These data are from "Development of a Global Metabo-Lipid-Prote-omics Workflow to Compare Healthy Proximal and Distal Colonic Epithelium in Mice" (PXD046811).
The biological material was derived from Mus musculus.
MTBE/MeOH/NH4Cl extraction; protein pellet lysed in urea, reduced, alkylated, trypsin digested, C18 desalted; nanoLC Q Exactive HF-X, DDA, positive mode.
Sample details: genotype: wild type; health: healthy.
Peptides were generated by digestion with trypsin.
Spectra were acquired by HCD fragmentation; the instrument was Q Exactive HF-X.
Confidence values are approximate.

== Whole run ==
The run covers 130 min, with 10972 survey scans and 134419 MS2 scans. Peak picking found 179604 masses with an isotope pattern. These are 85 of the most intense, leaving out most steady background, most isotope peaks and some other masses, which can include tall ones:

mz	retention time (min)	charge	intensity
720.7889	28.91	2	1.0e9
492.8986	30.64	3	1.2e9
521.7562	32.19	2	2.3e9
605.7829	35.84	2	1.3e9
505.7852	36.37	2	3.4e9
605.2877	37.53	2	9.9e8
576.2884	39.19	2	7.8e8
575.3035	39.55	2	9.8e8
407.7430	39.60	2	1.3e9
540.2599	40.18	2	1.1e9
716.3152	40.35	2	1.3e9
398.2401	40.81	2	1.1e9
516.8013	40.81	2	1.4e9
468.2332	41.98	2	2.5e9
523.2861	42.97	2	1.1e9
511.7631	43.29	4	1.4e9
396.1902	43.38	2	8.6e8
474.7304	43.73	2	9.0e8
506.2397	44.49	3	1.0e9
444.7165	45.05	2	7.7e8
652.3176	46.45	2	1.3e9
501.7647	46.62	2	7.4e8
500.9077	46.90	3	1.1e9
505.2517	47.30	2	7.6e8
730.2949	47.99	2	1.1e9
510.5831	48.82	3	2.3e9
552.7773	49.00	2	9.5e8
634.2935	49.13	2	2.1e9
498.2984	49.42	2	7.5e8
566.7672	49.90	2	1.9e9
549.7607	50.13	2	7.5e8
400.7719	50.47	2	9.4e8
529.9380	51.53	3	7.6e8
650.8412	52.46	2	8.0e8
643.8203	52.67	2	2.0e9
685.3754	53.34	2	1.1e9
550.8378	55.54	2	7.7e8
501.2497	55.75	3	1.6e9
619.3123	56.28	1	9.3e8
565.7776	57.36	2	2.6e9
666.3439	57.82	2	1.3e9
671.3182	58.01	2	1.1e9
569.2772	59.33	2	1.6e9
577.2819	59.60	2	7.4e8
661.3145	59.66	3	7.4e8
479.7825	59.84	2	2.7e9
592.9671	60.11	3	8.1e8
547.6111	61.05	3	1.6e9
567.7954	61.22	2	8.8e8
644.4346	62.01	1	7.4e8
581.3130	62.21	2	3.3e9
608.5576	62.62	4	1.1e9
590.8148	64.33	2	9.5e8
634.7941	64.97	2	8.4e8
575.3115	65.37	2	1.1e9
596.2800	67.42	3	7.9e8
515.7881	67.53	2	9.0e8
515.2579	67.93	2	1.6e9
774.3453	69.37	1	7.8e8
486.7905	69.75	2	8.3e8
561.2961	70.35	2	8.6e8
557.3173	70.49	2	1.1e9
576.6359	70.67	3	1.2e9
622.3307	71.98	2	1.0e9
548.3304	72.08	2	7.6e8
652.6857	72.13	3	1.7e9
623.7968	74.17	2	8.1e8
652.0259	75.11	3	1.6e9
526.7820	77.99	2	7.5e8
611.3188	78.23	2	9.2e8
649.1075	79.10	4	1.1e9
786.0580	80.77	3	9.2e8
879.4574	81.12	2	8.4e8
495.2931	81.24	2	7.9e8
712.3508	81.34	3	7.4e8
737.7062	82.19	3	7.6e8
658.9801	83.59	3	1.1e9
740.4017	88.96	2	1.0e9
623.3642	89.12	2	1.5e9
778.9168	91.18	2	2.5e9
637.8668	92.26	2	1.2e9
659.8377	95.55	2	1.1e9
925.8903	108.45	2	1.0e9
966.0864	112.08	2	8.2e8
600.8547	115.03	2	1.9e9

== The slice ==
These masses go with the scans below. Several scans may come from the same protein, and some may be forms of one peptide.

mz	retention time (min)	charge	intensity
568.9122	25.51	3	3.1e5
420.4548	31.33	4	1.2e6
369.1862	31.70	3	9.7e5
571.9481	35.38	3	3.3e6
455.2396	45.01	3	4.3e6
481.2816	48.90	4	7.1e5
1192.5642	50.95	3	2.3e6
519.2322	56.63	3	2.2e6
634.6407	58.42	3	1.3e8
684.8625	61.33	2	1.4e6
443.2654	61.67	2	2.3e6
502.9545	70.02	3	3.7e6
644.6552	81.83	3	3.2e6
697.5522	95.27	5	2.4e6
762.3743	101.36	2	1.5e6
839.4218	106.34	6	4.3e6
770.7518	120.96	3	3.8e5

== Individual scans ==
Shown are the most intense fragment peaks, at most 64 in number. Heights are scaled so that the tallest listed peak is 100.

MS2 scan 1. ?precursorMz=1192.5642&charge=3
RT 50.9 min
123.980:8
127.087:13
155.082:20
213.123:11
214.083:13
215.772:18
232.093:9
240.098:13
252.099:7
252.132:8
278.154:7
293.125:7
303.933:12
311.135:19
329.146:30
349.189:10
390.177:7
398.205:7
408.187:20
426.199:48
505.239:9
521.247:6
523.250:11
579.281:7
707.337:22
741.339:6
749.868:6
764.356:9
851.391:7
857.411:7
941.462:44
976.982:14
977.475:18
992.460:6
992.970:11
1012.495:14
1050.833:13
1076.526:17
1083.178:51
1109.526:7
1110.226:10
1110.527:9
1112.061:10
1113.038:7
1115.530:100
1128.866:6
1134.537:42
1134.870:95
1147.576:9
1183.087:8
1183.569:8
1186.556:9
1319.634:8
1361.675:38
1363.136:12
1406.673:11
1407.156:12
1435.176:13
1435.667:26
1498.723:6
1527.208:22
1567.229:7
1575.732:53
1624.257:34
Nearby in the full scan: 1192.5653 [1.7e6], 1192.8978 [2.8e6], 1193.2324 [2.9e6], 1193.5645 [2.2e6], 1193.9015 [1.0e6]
Sequence: SSGPPPPSGSSGSEAAAGAAAPASQHPATGTGAVQTEAMK 0.99
Protein: Caprin-1 (Caprin1, Q60865)
Annotated peaks: int. GP-CO = 127.087 | int. GP = 155.082 | b_3-H2O = 214.083 | b_3 = 232.093 | int. GPP = 252.132 | y_2 = 278.154 | b_4-H2O = 311.135 | b_4 = 329.146 | y_3 = 349.189 | a_5 = 398.205 | b_5-H2O = 408.187 | b_5 = 426.199 | b_6-H2O = 505.239 | int. PASQH = 521.247 | b_6 = 523.250 | y_5 = 579.281 | b_8 = 707.337 | y_15++ = 749.868 | b_9 = 764.356 | b_10 = 851.391 | y_17++ = 857.411 | y_19++ = 941.462 | y_20++ = 976.982 | y_20++ 13C = 977.475 | y_21++ = 1012.495 | y_23++ = 1076.526 | y_24++ = 1112.061 | y_37+++ = 1115.530 | y_38+++ = 1134.537 | y_38+++ 13C = 1134.870 | y_25++ = 1147.576 | y_26++ = 1183.087 | p-H2O+++ = 1186.556 | y_29++ = 1319.634 | y_14 = 1361.675 | y_30++ = 1363.136 | y_31++ = 1406.673 | b_34++ = 1435.176 | b_34++ 13C = 1435.667 | y_15 = 1498.723 | y_34++ = 1527.208 | y_35-NH3++ = 1567.229 | y_35++ = 1575.732 | y_36++ = 1624.257

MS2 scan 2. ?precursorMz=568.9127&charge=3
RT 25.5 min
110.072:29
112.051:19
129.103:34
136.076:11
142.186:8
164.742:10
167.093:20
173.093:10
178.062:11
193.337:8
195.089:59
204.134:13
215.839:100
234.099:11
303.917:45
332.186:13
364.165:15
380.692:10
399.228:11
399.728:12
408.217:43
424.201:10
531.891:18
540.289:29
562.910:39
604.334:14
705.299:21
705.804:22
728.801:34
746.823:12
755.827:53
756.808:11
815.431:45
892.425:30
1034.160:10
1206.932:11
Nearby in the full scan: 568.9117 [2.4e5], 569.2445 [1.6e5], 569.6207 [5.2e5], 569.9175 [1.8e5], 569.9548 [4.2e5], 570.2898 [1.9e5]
Sequence: GHTGERPYAC[Carbamidomethyl]PDC[Carbamidomethyl]GK 0.90
Protein: Zinc finger protein 668 (Znf668, Q8K2R5)
Annotated peaks: immonium H = 110.072 | y_1-H2O = 129.103 | immonium Y = 136.076 | a_2 = 167.093 | b_2 = 195.089 | y_2 = 204.134 | y_3 = 364.165 | p-H2O+++ = 562.910 | y_12++ = 705.299 | y_12++ 13C = 705.804 | y_13-H2O++ = 746.823 | y_13++ = 755.827

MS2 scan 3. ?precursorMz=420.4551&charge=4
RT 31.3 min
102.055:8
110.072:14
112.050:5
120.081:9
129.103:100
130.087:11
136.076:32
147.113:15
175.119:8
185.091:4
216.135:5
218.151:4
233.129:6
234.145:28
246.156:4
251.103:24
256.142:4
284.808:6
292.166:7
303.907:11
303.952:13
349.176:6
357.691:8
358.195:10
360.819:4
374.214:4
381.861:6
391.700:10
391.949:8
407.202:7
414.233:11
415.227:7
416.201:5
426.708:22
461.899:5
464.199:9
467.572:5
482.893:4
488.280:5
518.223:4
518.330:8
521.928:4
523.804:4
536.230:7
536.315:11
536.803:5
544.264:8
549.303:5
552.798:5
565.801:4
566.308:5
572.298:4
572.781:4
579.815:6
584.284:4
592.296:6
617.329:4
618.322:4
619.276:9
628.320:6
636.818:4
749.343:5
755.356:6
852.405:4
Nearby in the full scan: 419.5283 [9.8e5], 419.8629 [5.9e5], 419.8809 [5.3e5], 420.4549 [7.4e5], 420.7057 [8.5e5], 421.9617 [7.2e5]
Sequence: DYKEYKPYKDDSK 0.99
Protein: Bcl-2-associated transcription factor 1 (Bclaf1, Q8K019)
Annotated peaks: immonium E = 102.055 | y_1-H2O = 129.103 | y_1-NH3 = 130.087 | immonium Y = 136.076 | y_1 = 147.113 | y_2-H2O = 216.135 | y_2 = 234.145 | a_2 = 251.103 | y_7+++ = 284.808 | y_3 = 349.176 | y_9+++ = 381.861 | y_12++++ = 391.700 | y_12++++ 13C = 391.949 | p-NH3++++ = 416.201 | y_7++ = 426.708 | y_4 = 464.199 | y_11+++ = 467.572 | b_4-H2O = 518.223 | y_12+++ = 521.928 | b_4 = 536.230 | b_8++ = 544.264 | int. KEYK = 549.303 | y_9++ = 572.298 | y_5 = 592.296 | int. PYKDD = 619.276 | y_10++ = 636.818 | y_6 = 755.356 | y_7 = 852.405

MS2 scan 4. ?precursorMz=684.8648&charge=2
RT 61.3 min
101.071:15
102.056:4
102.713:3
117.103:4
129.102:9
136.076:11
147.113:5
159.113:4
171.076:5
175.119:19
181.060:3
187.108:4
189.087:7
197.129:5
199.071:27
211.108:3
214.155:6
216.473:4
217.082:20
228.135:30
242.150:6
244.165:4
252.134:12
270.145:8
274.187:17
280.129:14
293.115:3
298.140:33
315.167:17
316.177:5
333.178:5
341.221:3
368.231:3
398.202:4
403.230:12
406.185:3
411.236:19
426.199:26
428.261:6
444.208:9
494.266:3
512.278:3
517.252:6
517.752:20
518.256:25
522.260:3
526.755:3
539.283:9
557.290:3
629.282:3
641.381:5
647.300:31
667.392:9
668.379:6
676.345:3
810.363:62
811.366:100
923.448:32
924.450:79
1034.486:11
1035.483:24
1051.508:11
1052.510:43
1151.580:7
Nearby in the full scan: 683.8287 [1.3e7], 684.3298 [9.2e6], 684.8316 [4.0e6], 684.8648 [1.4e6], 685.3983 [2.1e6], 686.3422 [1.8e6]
Sequence: KGDTFTVVC[Carbamidomethyl]TIK 0.60
Protein: Mast/stem cell growth factor receptor Kit (Kit, P05532), if the peptide is right
Annotated peaks: y_1-H2O = 129.102 | y_1 = 147.113 | p-NH3++ = 676.345
Likely co-fragmented peptide: ESVQLYEDEVR [z=2] - y_1 = 175.119 | b_2 = 217.082 | y_2 = 274.187 | y_3 = 403.230 | b_4 = 444.208 | y_4 = 518.256 | b_5 = 557.290 | y_5 = 647.300 | y_6 = 810.363 | y_7 = 923.448 | y_8 = 1051.508

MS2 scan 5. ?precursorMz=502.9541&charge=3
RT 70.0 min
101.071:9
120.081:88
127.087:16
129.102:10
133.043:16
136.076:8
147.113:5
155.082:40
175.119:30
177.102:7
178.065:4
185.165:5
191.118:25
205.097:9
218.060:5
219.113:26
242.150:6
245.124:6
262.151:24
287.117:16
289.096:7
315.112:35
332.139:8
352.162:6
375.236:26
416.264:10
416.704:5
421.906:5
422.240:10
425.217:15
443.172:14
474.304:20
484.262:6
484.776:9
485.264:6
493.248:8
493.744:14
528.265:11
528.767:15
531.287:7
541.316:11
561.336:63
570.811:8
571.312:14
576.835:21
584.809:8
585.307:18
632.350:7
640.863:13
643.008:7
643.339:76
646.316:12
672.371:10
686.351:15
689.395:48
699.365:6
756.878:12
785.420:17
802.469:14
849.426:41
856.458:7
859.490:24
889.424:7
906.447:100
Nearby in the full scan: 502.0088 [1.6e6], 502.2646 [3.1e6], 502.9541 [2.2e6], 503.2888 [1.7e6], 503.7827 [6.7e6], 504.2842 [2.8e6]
Sequence: [Acetyl]-ALQALHSSGVGLRR 0.70
Protein: Phosphatidate cytidylyltransferase, mitochondrial (Tamm41, Q3TUH1), if the peptide is right
Annotated peaks: immonium Q = 101.071 | y_1 = 175.119 | y_9++ = 484.776 | y_10++ = 541.316 | y_11++ = 576.835 | y_12-NH3++ = 632.350 | y_12++ = 640.863

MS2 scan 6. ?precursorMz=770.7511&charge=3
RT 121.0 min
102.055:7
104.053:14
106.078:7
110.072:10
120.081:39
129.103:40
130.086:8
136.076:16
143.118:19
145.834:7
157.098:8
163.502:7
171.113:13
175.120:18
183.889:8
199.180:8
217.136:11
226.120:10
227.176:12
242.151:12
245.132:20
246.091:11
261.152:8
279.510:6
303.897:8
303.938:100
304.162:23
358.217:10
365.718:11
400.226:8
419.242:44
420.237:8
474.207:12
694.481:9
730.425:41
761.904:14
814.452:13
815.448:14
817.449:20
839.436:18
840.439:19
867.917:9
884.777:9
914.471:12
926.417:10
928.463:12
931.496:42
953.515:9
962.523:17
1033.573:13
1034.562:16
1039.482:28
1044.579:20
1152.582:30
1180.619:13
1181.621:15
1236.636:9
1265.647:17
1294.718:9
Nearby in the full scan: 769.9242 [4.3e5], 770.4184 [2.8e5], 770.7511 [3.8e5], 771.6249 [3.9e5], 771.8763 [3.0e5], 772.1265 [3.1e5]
Sequence: KMFENEFLLLLNSPTIPFR picked at isotope +1 0.99
Protein: Active breakpoint cluster region-related protein (Abr, Q5SSL4)
Annotated peaks: immonium E = 102.055 | immonium M = 104.053 | immonium F = 120.081 | y_1 = 175.120 | y_6++ = 365.718 | y_7-H2O++ = 400.226 | y_3 = 419.242 | y_6 = 730.425 | y_7 = 817.449 | y_8-NH3 = 914.471 | b_7 = 926.417 | y_8 = 931.496 | b_8 = 1039.482 | y_9 = 1044.579 | b_9 = 1152.582 | b_10 = 1265.647

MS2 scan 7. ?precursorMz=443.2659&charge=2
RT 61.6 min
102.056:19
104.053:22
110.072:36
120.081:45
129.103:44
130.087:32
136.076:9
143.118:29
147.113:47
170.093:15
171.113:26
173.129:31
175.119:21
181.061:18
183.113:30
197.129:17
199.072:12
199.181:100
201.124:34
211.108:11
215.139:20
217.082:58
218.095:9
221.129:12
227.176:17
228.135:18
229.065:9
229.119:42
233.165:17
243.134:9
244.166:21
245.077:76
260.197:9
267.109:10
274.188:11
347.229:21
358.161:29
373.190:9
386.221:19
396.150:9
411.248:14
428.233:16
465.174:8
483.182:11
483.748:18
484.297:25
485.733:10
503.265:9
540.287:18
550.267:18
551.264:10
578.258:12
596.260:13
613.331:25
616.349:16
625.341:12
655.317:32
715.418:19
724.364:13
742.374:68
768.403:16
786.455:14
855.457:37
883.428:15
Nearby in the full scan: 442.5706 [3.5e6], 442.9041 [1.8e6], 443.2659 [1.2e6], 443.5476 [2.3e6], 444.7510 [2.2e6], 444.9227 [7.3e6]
Sequence: VAVLC[Carbamidomethyl]VPK 0.90
Protein: FAST kinase domain-containing protein 2, mitochondrial (Fastkd2, Q922E6)
Annotated peaks: y_1-H2O = 129.103 | y_1-NH3 = 130.087 | a_2 = 143.118 | y_1 = 147.113 | b_2 = 171.113 | y_2 = 244.166 | y_4 = 503.265 | y_5 = 616.349 | y_6 = 715.418 | y_7 = 786.455
Likely co-fragmented peptide: LNMSDLDEHVR [z=3] - y_1 = 175.119 | b_2 = 228.135 | y_2 = 274.188 | y_3 = 411.248 | y_4 = 540.287 | y_5 = 655.317 | y_6 = 768.403 | y_7 = 883.428

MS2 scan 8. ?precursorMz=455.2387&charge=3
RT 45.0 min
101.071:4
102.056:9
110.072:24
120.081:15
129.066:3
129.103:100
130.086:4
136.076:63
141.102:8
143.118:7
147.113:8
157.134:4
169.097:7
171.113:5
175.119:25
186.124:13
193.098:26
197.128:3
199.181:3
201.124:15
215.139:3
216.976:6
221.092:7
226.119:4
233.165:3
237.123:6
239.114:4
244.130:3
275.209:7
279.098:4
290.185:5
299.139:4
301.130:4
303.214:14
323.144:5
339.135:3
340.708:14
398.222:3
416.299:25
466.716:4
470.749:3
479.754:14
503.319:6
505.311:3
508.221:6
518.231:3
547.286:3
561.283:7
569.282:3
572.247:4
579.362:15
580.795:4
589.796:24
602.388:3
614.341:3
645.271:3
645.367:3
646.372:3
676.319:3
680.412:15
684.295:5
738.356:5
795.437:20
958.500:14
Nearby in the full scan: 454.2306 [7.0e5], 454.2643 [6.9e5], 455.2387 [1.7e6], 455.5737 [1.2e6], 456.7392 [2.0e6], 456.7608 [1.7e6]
Sequence: GKGYYDTYLKR 0.99
Protein: 5-formyltetrahydrofolate cyclo-ligase (Mthfs, Q9D110)
Annotated peaks: immonium Y = 136.076 | b_2-NH3 = 169.097 | y_1 = 175.119 | b_2 = 186.124 | int. GY-CO = 193.098 | int. GY = 221.092 | b_3-NH3 = 226.119 | int. YD = 279.098 | y_4++ = 290.185 | y_2 = 303.214 | y_5++ = 340.708 | y_6++ = 398.222 | y_3 = 416.299 | y_7-H2O++ = 470.749 | y_7++ = 479.754 | y_8++ = 561.283 | y_4 = 579.362 | y_9-H2O++ = 580.795 | y_9++ = 589.796 | y_5 = 680.412 | b_6 = 684.295 | y_6 = 795.437 | y_7 = 958.500

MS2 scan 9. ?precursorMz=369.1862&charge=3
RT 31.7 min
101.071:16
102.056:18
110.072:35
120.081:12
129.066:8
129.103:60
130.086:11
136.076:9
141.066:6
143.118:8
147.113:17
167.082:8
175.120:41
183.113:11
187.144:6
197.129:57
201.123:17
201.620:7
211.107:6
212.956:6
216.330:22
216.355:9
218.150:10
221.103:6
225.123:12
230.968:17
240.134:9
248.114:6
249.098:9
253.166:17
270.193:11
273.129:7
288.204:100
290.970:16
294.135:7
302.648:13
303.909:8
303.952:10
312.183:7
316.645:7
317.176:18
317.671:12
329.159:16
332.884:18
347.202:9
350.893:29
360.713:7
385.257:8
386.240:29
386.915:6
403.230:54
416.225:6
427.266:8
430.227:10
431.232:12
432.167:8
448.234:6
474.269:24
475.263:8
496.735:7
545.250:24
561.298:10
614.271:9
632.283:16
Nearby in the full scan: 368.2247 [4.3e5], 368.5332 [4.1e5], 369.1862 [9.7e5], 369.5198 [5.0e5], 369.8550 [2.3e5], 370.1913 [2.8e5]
Sequence: LRC[Carbamidomethyl]DSADLR 0.99
Protein: Bcl-2-associated transcription factor 1 (Bclaf1, Q8K019)
Annotated peaks: y_1 = 175.120 | b_2-NH3 = 253.166 | b_2 = 270.193 | b_4++ = 273.129 | y_2 = 288.204 | b_5++ = 316.645 | y_3 = 403.230 | b_3 = 430.227 | int. RC[Carbamidomethyl]D = 432.167 | y_4 = 474.269 | y_8++ = 496.735 | b_4 = 545.250 | y_5 = 561.298 | b_5-H2O = 614.271 | b_5 = 632.283

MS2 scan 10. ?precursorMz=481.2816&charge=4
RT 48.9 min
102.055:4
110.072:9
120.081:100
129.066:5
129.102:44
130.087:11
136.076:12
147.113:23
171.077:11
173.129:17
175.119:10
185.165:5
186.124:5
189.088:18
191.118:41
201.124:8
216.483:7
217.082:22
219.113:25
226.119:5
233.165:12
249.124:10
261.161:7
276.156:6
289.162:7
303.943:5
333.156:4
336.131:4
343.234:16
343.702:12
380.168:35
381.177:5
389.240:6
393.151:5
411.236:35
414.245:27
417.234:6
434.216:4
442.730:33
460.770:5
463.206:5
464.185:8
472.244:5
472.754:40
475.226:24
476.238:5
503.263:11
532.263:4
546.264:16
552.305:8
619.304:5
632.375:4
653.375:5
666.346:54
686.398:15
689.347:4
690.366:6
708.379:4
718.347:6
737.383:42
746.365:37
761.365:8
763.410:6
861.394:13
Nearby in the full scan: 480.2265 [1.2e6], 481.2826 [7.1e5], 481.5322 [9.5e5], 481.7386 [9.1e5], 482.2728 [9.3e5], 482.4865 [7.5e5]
Sequence: FLVNKKPHVVTIAGENR 0.90
Protein: Transcription elongation factor SPT6 (Supt6h, Q62383)
Annotated peaks: immonium E = 102.055 | immonium H = 110.072 | immonium F = 120.081 | y_1 = 175.119 | a_2 = 233.165 | b_2 = 261.161 | y_2 = 289.162 | y_4 = 475.226 | y_5 = 546.264
Likely co-fragmented peptide: TDGWC[Carbamidomethyl]PVK [z=2] - y_1 = 147.113 | b_2 = 217.082 | y_3 = 343.234 | y_4 = 503.263 | y_5 = 689.347 | y_6 = 746.365 | y_7 = 861.394

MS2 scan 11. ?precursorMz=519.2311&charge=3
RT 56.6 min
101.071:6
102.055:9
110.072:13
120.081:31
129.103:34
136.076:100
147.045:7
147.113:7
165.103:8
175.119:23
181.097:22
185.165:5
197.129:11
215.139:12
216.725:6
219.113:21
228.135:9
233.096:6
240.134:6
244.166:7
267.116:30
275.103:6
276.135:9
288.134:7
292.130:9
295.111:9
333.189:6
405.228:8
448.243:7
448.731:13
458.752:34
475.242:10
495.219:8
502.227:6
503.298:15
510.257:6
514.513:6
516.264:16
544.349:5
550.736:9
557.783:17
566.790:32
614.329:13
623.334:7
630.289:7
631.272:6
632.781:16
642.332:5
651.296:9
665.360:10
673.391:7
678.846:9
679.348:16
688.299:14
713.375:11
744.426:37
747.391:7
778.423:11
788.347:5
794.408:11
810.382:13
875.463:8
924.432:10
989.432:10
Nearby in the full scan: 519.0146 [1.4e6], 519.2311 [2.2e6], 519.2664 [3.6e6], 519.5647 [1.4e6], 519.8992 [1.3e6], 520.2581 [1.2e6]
Sequence: YQFQSNHMDMVR 0.99
Protein: 5-formyltetrahydrofolate cyclo-ligase (Mthfs, Q9D110)
Annotated peaks: immonium Q = 101.071 | immonium H = 110.072 | immonium F = 120.081 | immonium Y = 136.076 | y_1 = 175.119 | b_2-NH3 = 275.103 | b_2 = 292.130 | y_3 = 405.228 | y_8++ = 495.219 | y_9-NH3++ = 550.736 | y_10++ = 632.781 | y_5 = 651.296 | y_11-NH3++ = 688.299 | y_6 = 788.347 | y_8 = 989.432

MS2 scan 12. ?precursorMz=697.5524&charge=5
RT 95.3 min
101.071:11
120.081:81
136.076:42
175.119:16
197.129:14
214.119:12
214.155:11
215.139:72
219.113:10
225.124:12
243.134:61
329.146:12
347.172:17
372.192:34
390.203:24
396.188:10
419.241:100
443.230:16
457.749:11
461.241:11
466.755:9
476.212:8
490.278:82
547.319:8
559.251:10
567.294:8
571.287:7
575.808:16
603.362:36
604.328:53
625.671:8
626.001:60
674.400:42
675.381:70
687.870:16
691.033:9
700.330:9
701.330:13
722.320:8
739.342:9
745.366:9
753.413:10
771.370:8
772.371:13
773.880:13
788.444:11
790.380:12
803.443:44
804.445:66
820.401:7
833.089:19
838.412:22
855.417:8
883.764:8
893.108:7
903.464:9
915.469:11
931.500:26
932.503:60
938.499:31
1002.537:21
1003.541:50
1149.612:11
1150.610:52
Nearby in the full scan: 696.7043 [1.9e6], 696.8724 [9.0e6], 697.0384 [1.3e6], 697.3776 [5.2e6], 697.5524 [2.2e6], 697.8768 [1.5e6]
Sequence: none found

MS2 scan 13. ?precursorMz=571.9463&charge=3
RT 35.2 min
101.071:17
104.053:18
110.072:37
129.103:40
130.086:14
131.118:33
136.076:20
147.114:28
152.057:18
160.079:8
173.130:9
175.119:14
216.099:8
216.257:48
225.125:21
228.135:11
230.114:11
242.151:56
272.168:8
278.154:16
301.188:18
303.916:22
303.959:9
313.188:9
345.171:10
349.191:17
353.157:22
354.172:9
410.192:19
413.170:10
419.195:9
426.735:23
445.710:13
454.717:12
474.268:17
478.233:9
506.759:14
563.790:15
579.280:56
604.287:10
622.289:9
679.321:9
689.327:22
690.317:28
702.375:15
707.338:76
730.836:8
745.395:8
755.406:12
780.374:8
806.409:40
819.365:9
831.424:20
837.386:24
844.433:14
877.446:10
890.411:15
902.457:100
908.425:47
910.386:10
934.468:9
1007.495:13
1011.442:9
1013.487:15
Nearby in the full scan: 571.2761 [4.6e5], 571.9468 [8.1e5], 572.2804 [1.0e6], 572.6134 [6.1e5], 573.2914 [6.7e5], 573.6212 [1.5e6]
Compared with scan 1, this peptide measures about 1861.85 Da lighter. Recurring here: scan 1's y_2, y_3 and y_5.
Sequence: SQHPATGTGAVQTEAMK 0.99
Protein: Caprin-1 (Caprin1, Q60865)
Annotated peaks: immonium Q = 101.071 | immonium M = 104.053 | immonium H = 110.072 | y_1-H2O = 129.103 | y_1-NH3 = 130.086 | y_1 = 147.114 | b_2 = 216.099 | int. VQ = 228.135 | int. QT = 230.114 | y_2 = 278.154 | y_6-H2O++ = 345.171 | y_3 = 349.191 | b_3 = 353.157 | y_6++ = 354.172 | b_9-H2O++ = 410.192 | b_9++ = 419.195 | b_10-H2O++ = 445.710 | b_10++ = 454.717 | y_4 = 478.233 | y_5 = 579.280 | b_6-H2O = 604.287 | b_6 = 622.289 | b_7 = 679.321 | y_6-H2O = 689.327 | y_6-NH3 = 690.317 | y_6 = 707.338 | b_8 = 780.374 | y_7 = 806.409 | b_9-H2O = 819.365 | b_9 = 837.386 | y_8 = 877.446 | b_10-H2O = 890.411 | b_10 = 908.425 | y_9 = 934.468 | b_11 = 1007.495

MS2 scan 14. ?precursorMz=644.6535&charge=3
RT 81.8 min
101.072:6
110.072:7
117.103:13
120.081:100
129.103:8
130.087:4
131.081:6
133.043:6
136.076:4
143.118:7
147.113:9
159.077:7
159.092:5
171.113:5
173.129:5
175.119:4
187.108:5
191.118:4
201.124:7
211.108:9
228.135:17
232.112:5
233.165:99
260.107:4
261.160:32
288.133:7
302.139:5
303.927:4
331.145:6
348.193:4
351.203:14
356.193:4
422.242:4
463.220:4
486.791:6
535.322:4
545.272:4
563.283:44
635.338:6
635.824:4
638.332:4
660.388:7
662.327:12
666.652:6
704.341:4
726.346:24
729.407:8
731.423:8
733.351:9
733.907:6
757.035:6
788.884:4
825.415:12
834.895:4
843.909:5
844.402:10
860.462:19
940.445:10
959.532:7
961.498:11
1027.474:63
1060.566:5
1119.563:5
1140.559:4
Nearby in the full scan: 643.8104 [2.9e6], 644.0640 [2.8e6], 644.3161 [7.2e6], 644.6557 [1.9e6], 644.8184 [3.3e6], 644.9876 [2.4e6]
Sequence: VQQWDSQVTMGHLFQK 0.99
Protein: Active breakpoint cluster region-related protein (Abr, Q5SSL4)
Annotated peaks: immonium Q = 101.072 | immonium H = 110.072 | immonium F = 120.081 | y_1-H2O = 129.103 | y_1-NH3 = 130.087 | y_1 = 147.113 | immonium W = 159.092 | b_2-NH3 = 211.108 | b_2 = 228.135 | b_3 = 356.193 | y_3 = 422.242 | y_4 = 535.322 | y_11++ = 638.332 | y_6 = 729.407 | y_13++ = 788.884 | y_14-H2O++ = 843.909 | y_14-NH3++ = 844.402 | y_8 = 961.498 | y_9 = 1060.566

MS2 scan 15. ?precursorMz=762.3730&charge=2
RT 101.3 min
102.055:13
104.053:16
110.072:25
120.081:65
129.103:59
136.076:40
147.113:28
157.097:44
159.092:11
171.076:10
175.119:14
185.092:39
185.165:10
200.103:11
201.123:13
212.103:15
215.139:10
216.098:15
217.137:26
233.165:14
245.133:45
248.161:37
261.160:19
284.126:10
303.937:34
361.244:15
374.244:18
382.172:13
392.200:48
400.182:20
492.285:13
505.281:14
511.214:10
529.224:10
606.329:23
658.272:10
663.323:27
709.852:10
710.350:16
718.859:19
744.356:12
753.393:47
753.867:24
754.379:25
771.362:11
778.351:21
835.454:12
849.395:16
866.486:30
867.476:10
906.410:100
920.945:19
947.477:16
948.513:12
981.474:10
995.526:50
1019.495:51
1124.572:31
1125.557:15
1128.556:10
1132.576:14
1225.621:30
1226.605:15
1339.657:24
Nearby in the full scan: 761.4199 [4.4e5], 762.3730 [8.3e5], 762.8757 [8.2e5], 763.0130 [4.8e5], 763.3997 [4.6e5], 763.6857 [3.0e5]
Sequence: SPNTEEIFNMLTK 0.99
Protein: Transcription elongation factor SPT6 (Supt6h, Q62383)
Annotated peaks: immonium E = 102.055 | immonium M = 104.053 | immonium F = 120.081 | y_1-H2O = 129.103 | y_1 = 147.113 | a_2 = 157.097 | b_2 = 185.092 | int. PN = 212.103 | int. LT = 215.139 | int. NT = 216.098 | int. IF-CO = 233.165 | y_2 = 248.161 | int. IF = 261.160 | y_3 = 361.244 | b_4-H2O = 382.172 | b_4 = 400.182 | y_4 = 492.285 | b_5-H2O = 511.214 | b_5 = 529.224 | y_5 = 606.329 | b_6 = 658.272 | y_12-H2O++ = 709.852 | y_12-NH3++ = 710.350 | y_12++ = 718.859 | y_6 = 753.393 | p-NH3++ = 753.867 | b_7 = 771.362 | y_7 = 866.486 | y_8 = 995.526 | y_9 = 1124.572 | y_10 = 1225.621 | y_11 = 1339.657
Likely co-fragmented peptide: MLFLLGADGGC[Carbamidomethyl]ITR [z=2] - y_1 = 175.119 | b_2 = 245.133 | b_3 = 392.200 | b_4 = 505.281 | y_6 = 663.323 | y_7 = 778.351 | y_8 = 849.395 | y_9 = 906.410 | y_10 = 1019.495 | y_11 = 1132.576

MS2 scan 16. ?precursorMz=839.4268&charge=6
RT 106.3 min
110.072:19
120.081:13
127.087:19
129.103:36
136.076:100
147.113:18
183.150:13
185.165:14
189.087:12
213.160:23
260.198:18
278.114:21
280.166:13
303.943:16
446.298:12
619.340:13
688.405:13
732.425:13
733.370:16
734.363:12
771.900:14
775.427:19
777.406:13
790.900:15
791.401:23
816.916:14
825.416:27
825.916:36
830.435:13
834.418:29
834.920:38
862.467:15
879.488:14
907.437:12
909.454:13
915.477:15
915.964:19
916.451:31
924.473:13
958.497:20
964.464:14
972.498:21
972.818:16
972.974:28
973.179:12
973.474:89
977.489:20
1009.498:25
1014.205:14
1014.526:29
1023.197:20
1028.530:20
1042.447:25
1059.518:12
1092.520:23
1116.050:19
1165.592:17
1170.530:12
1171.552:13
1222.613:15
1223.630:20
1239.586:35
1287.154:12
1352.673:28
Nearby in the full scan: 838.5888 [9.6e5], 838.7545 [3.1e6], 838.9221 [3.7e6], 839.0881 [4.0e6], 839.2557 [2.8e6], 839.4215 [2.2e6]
Sequence: YLQKPMYEVQWKVVEEINGNNYVYIDPTQLPYDHKWEFPR picked at isotope +2 0.30; alternatively YLQKPMYEVQWKVVEEIN[Deamidated]GNNYVYIDPTQLPYDHKWEFPR picked at isotope +1 0.15
Deamidation and a 13C precursor both add about 1 Da.
Protein: Mast/stem cell growth factor receptor Kit (Kit, P05532), if the peptide is right
Annotated peaks (top candidate): immonium H = 110.072 | immonium F = 120.081 | immonium Y = 136.076 | y_5 = 734.363 | y_6 = 862.467 | y_14++ = 907.437 | b_22+++ = 909.454 | b_7 = 924.473

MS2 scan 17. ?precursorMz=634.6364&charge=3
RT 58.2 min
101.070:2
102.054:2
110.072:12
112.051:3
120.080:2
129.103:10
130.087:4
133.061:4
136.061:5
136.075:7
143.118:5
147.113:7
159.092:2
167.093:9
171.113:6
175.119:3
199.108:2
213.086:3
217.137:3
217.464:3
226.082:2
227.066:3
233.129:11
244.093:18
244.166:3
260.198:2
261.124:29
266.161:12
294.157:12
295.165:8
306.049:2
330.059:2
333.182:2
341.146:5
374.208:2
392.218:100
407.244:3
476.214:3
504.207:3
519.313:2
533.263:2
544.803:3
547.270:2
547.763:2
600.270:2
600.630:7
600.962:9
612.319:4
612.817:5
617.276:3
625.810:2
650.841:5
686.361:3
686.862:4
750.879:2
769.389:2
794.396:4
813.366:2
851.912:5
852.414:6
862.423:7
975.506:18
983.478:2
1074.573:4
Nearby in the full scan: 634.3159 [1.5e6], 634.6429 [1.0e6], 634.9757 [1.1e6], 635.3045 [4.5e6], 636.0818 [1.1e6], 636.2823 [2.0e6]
Sequence: TPDSEAPDVESREDLIK picked at isotope +1 0.25
Protein: Protein phosphatase 1 regulatory subunit 21 (Ppp1r21, Q3TDD9), if the peptide is right
Annotated peaks: immonium E = 102.054 | y_1-H2O = 129.103 | y_1-NH3 = 130.087 | y_1 = 147.113 | a_2 = 171.113 | b_2 = 199.108 | y_2 = 260.198 | y_9++ = 544.803 | y_16+++ = 600.630 | y_16+++ 13C = 600.962 | y_11++ = 650.841 | y_12++ = 686.361 | y_12++ 13C = 686.862 | y_13++ = 750.879 | y_14++ = 794.396 | y_15++ = 851.912 | y_15++ 13C = 852.414

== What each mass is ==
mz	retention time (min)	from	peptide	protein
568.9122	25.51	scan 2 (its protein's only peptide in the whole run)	GHTGERPYAC[Carbamidomethyl]PDC[Carbamidomethyl]GK	Znf668 (rests on one peptide)
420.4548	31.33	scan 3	DYKEYKPYKDDSK	Bclaf1
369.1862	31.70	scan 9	LRC[Carbamidomethyl]DSADLR	Bclaf1
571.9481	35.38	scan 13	SQHPATGTGAVQTEAMK	Caprin1
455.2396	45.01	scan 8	GKGYYDTYLKR	Mthfs
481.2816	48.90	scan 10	FLVNKKPHVVTIAGENR	Supt6h
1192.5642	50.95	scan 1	SSGPPPPSGSSGSEAAAGAAAPASQHPATGTGAVQTEAMK	Caprin1
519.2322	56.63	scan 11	YQFQSNHMDMVR	Mthfs
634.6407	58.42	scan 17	TPDSEAPDVESREDLIK picked at isotope +1 (only a guess)	Ppp1r21, if the peptide is right
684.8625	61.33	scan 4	KGDTFTVVC[Carbamidomethyl]TIK (uncertain)	Kit, if the peptide is right
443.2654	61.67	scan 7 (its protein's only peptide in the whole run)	VAVLC[Carbamidomethyl]VPK	Fastkd2 (rests on one peptide)
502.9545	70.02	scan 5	[Acetyl]-ALQALHSSGVGLRR (uncertain)	Tamm41, if the peptide is right
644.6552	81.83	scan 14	VQQWDSQVTMGHLFQK	Abr
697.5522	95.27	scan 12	unknown	-
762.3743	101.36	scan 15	SPNTEEIFNMLTK	Supt6h
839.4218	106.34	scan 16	YLQKPMYEVQWKVVEEINGNNYVYIDPTQLPYDHKWEFPR picked at isotope +2 (only a guess)	Kit, if the peptide is right
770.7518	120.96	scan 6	KMFENEFLLLLNSPTIPFR picked at isotope +1	Abr

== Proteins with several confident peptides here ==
- Scans 1 and 13: 2 peptides of Caprin-1 (Caprin1, Q60865). These scans cover residues 14-53 of its 707 residues.
- Scans 3 and 9: 2 peptides of Bcl-2-associated transcription factor 1 (Bclaf1, Q8K019). These scans cover residues 684-692 and 727-739 of its 919 residues.
- Scans 6 and 14: 2 peptides of Active breakpoint cluster region-related protein (Abr, Q5SSL4). These scans cover residues 161-176 and 410-428 of its 859 residues.
- Scans 8 and 11: 2 peptides of 5-formyltetrahydrofolate cyclo-ligase (Mthfs, Q9D110). These scans cover residues 83-94 and 149-159 of its 203 residues.
- Scans 10 and 15: 2 peptides of Transcription elongation factor SPT6 (Supt6h, Q62383). These scans cover residues 839-855 and 1143-1155 of its 1726 residues.